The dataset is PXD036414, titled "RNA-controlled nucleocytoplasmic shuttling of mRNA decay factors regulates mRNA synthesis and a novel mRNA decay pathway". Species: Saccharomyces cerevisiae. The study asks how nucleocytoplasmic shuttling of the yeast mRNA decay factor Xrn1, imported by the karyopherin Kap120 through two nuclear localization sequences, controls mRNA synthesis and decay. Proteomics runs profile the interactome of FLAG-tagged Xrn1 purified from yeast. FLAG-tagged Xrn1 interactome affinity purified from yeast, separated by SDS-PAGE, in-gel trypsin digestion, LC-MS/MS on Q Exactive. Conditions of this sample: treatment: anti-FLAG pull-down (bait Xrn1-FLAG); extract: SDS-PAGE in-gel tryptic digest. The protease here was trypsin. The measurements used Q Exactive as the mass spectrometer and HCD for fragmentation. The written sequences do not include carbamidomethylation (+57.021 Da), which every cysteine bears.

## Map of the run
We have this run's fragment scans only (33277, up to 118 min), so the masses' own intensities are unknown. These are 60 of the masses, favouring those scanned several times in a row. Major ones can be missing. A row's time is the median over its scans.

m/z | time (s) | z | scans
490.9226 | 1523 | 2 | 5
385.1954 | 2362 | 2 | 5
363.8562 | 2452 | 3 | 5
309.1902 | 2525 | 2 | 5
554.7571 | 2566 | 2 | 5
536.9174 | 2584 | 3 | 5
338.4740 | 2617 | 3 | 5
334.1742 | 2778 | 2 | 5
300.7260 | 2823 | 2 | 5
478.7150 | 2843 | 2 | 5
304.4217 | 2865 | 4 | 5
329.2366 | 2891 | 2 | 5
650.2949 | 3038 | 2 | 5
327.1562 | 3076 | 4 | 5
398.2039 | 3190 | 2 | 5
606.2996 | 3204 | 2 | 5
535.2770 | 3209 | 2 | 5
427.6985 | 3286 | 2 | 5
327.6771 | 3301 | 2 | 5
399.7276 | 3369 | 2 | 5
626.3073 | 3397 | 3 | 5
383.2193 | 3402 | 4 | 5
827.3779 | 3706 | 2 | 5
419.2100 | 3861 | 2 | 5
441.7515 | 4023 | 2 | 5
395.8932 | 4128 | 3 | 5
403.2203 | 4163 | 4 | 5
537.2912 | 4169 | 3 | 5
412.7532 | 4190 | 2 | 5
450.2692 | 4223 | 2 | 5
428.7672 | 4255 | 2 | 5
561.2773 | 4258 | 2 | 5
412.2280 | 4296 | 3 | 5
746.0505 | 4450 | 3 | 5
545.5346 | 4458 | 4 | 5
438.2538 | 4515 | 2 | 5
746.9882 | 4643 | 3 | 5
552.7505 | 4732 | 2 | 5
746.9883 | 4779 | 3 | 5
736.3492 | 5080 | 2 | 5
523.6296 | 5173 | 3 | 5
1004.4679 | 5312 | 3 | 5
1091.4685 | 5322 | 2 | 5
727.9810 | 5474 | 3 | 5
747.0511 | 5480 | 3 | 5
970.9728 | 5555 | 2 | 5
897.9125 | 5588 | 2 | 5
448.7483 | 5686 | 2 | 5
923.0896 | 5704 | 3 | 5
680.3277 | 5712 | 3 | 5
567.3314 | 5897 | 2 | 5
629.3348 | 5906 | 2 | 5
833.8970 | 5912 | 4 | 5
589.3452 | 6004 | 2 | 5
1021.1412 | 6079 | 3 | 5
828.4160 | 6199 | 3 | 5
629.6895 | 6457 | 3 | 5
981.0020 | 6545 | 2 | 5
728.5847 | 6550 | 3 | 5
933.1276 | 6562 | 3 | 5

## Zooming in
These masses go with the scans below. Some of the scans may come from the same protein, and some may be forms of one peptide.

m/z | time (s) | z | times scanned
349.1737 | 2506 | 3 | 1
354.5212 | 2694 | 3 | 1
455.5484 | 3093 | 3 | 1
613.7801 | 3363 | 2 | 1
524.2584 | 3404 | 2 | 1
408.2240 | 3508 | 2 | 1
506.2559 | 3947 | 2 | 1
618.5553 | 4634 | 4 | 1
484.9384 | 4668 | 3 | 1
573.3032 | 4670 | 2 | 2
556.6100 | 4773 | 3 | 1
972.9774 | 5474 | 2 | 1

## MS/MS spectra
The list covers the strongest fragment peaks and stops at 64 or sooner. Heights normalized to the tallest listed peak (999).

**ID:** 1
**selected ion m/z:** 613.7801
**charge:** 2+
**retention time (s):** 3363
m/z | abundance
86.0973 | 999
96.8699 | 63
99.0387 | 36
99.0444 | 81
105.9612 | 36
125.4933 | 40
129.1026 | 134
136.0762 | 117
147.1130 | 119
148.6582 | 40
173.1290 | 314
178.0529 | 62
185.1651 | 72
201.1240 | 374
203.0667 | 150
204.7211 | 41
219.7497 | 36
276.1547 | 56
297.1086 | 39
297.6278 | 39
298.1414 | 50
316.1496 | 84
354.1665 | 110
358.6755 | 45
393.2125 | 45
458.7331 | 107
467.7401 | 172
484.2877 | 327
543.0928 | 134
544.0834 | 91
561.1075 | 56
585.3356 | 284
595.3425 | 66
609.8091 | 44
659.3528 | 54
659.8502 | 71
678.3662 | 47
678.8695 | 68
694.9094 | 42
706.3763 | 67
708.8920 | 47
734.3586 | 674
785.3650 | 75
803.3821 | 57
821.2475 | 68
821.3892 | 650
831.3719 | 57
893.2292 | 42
Match: no confident match

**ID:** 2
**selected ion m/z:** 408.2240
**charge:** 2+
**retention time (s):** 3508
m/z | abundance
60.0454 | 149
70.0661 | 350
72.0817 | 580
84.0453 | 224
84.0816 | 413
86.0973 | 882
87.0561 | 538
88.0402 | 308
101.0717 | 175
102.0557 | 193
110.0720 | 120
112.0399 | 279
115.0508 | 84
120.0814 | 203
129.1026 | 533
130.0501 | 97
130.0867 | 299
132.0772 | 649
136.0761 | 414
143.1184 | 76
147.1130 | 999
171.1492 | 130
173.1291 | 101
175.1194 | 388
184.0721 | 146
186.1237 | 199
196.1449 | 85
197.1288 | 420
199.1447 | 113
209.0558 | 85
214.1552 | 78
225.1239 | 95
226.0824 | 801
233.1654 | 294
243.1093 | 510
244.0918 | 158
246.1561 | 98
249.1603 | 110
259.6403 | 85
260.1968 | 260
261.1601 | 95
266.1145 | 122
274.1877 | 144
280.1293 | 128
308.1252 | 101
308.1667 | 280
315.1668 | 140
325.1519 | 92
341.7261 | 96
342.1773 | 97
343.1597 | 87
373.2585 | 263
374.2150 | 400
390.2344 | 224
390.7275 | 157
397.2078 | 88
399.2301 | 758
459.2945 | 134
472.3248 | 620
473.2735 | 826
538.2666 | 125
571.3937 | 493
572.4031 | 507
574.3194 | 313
Match: [Acetyl]-SNVVQAR, 0.70
Fragment matches:
y1 175.1194
y2 246.1561
y3 374.2150
b1 130.0501
b2 244.0918
b3 343.1597
b2-H2O 226.0824
b3-H2O 325.1519
a1 102.0557
a3 315.1668
immonium S 60.0454
immonium V 72.0817
immonium Q-NH3 84.0453
immonium N 87.0561
immonium Q 101.0717
Likely interfering peptide: NQVVVVR, 2+, precursor 407.25. Ions: b2 243.1093, y2 274.1877, b3 342.1773, y3 373.2585, y4 472.3248, y5 571.3937

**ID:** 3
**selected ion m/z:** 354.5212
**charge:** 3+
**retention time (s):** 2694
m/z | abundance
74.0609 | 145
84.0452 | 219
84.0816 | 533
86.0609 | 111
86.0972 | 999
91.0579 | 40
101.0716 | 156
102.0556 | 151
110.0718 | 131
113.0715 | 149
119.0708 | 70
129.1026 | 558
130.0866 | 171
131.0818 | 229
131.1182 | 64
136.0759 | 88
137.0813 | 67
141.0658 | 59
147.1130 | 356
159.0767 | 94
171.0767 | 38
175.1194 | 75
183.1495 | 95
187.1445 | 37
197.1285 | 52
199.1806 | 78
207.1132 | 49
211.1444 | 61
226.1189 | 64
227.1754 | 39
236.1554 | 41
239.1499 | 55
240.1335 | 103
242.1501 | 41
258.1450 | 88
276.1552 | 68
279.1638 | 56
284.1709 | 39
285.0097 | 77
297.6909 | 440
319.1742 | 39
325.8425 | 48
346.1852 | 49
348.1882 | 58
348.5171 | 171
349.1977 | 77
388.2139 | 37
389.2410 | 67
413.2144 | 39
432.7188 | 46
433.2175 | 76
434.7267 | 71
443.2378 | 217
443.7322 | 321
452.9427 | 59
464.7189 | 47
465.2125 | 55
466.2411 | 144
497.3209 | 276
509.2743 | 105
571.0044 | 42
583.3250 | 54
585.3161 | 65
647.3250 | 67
Match: GTQKEELEK, 0.99
Fragment matches:
y1 147.1130
y1 2+ 74.0609
y2 276.1552
y3 389.2410
y5 647.3250
y6 2+ 388.2139
b2 159.0767
y1-H2O 129.1026
y1-NH3 130.0866
y2-H2O 258.1450
y7-H2O 2+ 443.2378
y7-NH3 2+ 443.7322
b2-H2O 141.0658
a2 131.0818
precursor-H2O 3+ 348.5171
immonium E-H2O 84.0452
immonium K-NH3 84.0816
immonium L/I 86.0972
immonium Q 101.0716
immonium E 102.0556

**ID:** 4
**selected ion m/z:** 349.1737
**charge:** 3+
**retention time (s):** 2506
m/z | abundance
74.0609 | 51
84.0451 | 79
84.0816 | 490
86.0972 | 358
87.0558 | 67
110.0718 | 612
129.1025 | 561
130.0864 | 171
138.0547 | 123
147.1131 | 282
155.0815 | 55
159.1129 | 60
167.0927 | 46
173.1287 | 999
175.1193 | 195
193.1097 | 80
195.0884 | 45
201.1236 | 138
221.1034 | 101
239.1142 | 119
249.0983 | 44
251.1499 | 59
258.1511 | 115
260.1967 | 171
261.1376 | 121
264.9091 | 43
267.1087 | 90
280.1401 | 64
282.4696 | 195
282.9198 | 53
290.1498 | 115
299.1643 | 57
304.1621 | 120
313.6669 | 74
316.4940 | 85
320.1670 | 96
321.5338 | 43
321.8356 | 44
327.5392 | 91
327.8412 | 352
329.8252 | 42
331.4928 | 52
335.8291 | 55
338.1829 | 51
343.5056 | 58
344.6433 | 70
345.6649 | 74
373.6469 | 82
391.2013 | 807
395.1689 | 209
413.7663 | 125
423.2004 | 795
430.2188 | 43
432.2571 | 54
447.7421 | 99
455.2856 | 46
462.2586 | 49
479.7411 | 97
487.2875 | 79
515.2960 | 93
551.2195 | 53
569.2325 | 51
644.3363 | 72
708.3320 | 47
Match: SLHEM[Oxidation]KER, 0.99
Fragment matches:
y1 175.1193
y2 304.1621
y3 432.2571
y4 2+ 290.1498
y5 708.3320
y6 2+ 423.2004
y6 3+ 282.4696
y7 2+ 479.7411
y7 3+ 320.1670
b2 201.1236
b3 338.1829
y4-CH4SO 515.2960
y4-CH4SO 2+ 258.1511
y5-CH4SO 644.3363
y5-H2O 2+ 345.6649
y6-CH4SO 2+ 391.2013
y7-CH4SO 2+ 447.7421
a2 173.1287
precursor-CH4SO 3+ 327.8412
immonium E-H2O 84.0451
immonium K-NH3 84.0816
immonium L/I 86.0972
immonium H 110.0718

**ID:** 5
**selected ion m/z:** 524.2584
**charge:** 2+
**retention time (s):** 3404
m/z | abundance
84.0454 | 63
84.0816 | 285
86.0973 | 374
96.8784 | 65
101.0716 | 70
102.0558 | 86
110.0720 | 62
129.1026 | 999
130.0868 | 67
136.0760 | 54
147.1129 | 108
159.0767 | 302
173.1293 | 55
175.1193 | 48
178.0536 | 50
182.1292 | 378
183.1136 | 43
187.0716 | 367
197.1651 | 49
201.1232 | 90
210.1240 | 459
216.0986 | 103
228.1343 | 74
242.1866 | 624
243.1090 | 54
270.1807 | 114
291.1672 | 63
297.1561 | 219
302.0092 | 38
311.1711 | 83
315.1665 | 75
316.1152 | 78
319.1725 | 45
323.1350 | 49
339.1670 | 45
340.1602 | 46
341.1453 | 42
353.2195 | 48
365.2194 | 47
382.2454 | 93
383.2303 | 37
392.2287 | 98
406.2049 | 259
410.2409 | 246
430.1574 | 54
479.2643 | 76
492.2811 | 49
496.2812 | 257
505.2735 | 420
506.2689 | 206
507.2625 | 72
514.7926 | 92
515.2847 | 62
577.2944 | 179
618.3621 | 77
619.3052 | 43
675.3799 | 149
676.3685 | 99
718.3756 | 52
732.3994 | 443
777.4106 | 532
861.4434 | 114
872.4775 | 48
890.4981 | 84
Match: DAEGGIVSSGR, 0.99
Fragment matches:
y1 175.1193
y3 319.1725
y4 406.2049
y5 505.2735
y6 618.3621
y7 675.3799
y8 732.3994
y9 861.4434
b2 187.0716
b3 316.1152
b5 430.1574
a2 159.0767
internal GGI 228.1343
internal GIV 270.1807
immonium E-H2O 84.0454
immonium L/I 86.0973
immonium E 102.0558

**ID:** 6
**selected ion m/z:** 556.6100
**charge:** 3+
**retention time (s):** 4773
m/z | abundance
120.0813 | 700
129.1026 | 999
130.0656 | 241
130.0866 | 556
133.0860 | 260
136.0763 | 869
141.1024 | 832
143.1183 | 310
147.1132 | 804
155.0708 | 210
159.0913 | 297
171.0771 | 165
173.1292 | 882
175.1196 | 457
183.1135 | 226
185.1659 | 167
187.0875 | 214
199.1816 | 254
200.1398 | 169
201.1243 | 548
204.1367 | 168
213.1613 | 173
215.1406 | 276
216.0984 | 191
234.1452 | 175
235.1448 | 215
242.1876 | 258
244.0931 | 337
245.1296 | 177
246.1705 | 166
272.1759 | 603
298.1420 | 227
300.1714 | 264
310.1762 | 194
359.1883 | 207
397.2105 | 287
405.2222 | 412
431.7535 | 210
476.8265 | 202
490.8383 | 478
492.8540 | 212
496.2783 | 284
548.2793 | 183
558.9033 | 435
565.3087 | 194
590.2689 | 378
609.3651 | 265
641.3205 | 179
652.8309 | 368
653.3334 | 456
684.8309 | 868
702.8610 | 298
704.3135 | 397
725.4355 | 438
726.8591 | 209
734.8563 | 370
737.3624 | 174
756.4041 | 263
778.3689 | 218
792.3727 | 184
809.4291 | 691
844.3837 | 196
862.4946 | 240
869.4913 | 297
Match: LWSM[Oxidation]DTHTALVSYK, 0.99
Fragment matches:
y1 147.1132
y2 310.1762
y3 397.2105
y4 496.2783
y5 609.3651
y11 2+ 641.3205
y12 2+ 684.8309
b2 300.1714
y1-H2O 129.1026
y1-NH3 130.0866
y12-CH4SO 2+ 652.8309
a2 272.1759
immonium Y 136.0763
immonium W 159.0913
y12-CH4SO 2+ M+1 653.3334

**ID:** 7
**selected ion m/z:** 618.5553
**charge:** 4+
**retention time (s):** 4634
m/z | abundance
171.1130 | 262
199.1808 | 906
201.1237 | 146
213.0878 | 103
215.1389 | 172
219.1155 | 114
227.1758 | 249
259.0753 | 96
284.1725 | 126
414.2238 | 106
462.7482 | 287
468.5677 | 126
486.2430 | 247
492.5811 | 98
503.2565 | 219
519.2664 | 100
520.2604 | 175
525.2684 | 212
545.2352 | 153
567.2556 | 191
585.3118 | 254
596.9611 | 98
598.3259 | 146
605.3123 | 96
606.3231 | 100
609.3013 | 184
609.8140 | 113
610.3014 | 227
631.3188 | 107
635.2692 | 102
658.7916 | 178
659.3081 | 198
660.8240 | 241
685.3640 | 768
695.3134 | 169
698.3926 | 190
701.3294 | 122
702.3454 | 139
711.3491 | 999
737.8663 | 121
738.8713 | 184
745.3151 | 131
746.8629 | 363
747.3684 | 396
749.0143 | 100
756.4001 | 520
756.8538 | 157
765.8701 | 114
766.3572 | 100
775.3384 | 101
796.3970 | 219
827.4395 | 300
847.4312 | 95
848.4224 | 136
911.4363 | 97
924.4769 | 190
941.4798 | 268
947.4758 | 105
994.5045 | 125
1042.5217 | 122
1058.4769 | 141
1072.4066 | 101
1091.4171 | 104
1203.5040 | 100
Match: LIEM[Oxidation]VYDHSPDITNAASSNLHK, 0.99
Fragment matches:
y2 284.1725
y5 598.3259
y6 685.3640
y7 756.4001
y8 827.4395
y8 2+ 414.2238
y9 941.4798
y10 1042.5217
y15 2+ 796.3970
y20 3+ 749.0143
b2 227.1758
b4 503.2565
b11 2+ 658.7916
b13 2+ 765.8701
b6-H2O 747.3684
b13-H2O 2+ 756.8538
a2 199.1808
Likely interfering peptide: DLQHVNFGM[Oxidation]VQGM[Oxidation]STR, 3+, precursor 617.96. Ions: y5 567.2556, y6 695.3134, b8 911.4363, b9 1058.4769

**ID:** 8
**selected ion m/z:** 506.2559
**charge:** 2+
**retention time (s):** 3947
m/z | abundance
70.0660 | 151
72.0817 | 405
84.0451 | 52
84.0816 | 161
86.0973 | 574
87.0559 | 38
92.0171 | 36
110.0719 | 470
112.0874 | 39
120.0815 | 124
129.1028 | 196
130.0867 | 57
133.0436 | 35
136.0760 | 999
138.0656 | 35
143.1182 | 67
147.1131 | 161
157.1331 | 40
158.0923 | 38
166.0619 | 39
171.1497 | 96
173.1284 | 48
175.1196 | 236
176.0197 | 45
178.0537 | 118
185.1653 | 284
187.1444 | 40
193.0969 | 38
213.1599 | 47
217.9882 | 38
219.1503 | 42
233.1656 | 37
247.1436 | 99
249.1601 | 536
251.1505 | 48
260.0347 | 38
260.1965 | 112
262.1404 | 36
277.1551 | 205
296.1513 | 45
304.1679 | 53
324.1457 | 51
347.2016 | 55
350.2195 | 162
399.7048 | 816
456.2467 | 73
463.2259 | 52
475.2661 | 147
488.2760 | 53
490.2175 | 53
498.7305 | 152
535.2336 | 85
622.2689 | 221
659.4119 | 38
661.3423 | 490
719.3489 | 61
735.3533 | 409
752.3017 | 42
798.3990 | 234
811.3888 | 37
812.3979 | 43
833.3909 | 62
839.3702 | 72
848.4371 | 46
Match: YLLSGSEDK, 0.99
Fragment matches:
y1 147.1131
y2 262.1404
y5 535.2336
y6 622.2689
y7 735.3533
y8 848.4371
b2 277.1551
y1-H2O 129.1028
y1-NH3 130.0867
a2 249.1601
immonium E-H2O 84.0451
immonium K-NH3 84.0816
immonium L/I 86.0973
immonium Y 136.0760

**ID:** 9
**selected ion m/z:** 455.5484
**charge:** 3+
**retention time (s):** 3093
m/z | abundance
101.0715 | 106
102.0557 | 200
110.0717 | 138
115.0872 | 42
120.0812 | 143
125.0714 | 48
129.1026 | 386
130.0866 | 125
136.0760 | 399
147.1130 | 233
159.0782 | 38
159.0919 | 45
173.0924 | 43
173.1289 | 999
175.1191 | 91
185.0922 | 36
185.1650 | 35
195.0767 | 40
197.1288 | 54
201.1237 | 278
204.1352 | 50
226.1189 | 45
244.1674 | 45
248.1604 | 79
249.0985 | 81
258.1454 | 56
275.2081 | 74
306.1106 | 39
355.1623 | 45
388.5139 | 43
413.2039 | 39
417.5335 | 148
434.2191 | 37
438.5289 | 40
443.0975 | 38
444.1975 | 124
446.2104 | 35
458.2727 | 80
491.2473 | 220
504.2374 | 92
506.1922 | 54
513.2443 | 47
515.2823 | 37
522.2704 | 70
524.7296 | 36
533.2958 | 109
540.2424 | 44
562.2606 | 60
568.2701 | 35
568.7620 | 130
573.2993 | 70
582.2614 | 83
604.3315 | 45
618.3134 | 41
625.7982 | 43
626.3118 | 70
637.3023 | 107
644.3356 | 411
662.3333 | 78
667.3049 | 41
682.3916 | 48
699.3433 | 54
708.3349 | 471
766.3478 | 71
Match: NPQEAYEEEKK, 0.99
Fragment matches:
y1 147.1130
y2 275.2081
y4 533.2958
y5 662.3333
y6 2+ 413.2039
y8 2+ 513.2443
y10 2+ 625.7982
y10 3+ 417.5335
b5 540.2424
y1-H2O 129.1026
y1-NH3 130.0866
y4-H2O 515.2823
y4-H2O 2+ 258.1454
y8-H2O 2+ 504.2374
y9-H2O 2+ 568.2701
y9-NH3 2+ 568.7620
b2-NH3 195.0767
internal PQE 355.1623
immonium Q 101.0715
immonium E 102.0557
immonium Y 136.0760

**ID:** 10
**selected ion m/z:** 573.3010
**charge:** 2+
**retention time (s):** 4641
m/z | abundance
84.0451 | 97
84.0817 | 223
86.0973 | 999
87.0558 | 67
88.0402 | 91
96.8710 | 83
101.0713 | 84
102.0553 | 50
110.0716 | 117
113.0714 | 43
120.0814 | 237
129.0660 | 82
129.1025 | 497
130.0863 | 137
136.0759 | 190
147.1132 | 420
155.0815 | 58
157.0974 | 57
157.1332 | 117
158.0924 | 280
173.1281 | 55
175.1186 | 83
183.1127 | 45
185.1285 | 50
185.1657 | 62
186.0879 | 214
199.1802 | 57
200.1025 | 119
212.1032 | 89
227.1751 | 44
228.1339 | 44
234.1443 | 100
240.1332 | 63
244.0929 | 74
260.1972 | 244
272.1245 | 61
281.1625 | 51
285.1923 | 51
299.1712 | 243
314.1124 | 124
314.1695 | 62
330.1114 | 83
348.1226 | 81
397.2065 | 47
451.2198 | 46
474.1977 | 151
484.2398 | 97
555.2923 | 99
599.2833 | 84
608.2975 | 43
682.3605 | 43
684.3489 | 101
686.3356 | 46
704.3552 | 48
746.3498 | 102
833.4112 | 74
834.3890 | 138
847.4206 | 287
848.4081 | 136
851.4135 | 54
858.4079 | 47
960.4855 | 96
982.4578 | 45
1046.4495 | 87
Match: NAIYSLSYSK, 0.90
Fragment matches:
y1 147.1132
y2 234.1443
y3 397.2065
y4 484.2398
y6 684.3489
y7 847.4206
y8 960.4855
b2 186.0879
b3 299.1712
y1-H2O 129.1025
y1-NH3 130.0863
b3-H2O 281.1625
b9-NH3 982.4578
a1 87.0558
a2 158.0924
internal AI-CO 157.1332
internal AI 185.1285
internal YSLS 451.2198
immonium K-NH3 84.0817
immonium L/I 86.0973
immonium Y 136.0759

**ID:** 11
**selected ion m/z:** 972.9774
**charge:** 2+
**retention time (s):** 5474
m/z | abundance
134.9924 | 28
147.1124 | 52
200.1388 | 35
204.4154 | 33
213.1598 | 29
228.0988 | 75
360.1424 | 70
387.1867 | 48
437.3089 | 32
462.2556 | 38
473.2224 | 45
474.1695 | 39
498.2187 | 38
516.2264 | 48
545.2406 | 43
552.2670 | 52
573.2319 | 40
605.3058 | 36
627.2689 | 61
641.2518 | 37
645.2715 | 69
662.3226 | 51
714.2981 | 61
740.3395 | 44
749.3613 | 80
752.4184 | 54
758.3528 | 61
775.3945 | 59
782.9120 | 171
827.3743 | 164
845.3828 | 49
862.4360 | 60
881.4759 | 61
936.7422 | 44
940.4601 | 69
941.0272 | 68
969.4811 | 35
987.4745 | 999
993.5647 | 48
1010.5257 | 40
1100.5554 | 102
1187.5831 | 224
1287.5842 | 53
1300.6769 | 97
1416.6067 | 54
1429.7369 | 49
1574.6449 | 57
Match: GDLTEELSIPDNAQDLSK, 0.99
Fragment matches:
y1 147.1124
y4 462.2556
y7 775.3945
y9 987.4745
y10 1100.5554
y11 1187.5831
y12 1300.6769
b4 387.1867
b5 516.2264
b6 645.2715
b7 758.3528
b8 845.3828
b5-H2O 498.2187
b6-H2O 627.2689
b7-H2O 740.3395
b8-H2O 827.3743
b9-H2O 940.4601
internal TEE 360.1424
internal LTEE 473.2224
internal PDNAQD 641.2518

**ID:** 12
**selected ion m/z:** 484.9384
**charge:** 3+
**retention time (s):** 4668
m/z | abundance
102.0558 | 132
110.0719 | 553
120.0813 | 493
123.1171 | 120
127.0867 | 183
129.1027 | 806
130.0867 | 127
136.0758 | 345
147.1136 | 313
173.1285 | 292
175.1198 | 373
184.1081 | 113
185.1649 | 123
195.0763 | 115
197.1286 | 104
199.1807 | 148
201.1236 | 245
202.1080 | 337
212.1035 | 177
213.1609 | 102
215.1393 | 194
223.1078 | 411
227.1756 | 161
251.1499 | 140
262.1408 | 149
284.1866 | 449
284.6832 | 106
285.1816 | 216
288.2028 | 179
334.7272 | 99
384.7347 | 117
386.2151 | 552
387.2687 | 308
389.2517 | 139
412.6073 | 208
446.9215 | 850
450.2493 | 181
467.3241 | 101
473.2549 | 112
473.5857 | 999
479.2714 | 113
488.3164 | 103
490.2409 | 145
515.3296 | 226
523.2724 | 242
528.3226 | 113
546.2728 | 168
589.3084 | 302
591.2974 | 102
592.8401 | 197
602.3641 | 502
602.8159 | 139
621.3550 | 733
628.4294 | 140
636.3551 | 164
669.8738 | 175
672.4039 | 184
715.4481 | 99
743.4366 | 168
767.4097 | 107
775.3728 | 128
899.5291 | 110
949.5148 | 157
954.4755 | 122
Match: NPGERPSLSQVLR, 0.99
Fragment matches:
y1 175.1198
y2 288.2028
y3 387.2687
y4 515.3296
y5 602.3641
y6 715.4481
y8 899.5291
y9 2+ 528.3226
y10 2+ 592.8401
y11 2+ 621.3550
y12 2+ 669.8738
y12 3+ 446.9215
b2 212.1035
b2-NH3 195.0763
a2 184.1081
immonium E 102.0558

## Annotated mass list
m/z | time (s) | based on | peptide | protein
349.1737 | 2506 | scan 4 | SLHEM[Oxidation]KER | MIS1
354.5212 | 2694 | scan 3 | GTQKEELEK | VTC3
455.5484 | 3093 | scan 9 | NPQEAYEEEKK | VTC3
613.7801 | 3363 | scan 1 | not assigned | -
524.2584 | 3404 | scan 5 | DAEGGIVSSGR | TAF5
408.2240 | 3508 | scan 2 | [Acetyl]-SNVVQAR (uncertain) | RPS14A, if the peptide is right
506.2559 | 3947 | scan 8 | YLLSGSEDK | TAF5
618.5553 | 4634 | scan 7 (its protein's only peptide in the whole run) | LIEM[Oxidation]VYDHSPDITNAASSNLHK | SGV1 (rests on one peptide)
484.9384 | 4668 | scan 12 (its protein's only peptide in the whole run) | NPGERPSLSQVLR | YPL150W (rests on one peptide)
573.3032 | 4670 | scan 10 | NAIYSLSYSK | TAF5
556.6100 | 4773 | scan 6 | LWSM[Oxidation]DTHTALVSYK | TAF5
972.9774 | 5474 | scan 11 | GDLTEELSIPDNAQDLSK | URB2

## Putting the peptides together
- Scans 3 and 9: 2 peptides of Vacuolar transporter chaperone 3 complex subunit 3 (VTC3, Q02725). These scans cover residues 389-397 and 560-570 of its 835 residues.
- Scans 5, 6, 8 and 10: 4 peptides of SAGA complex/transcription factor TFIID complex subunit TAF5 (TAF5, P38129). These scans cover residues 132-142, 539-547, 551-564 and 695-704 of its 798 residues.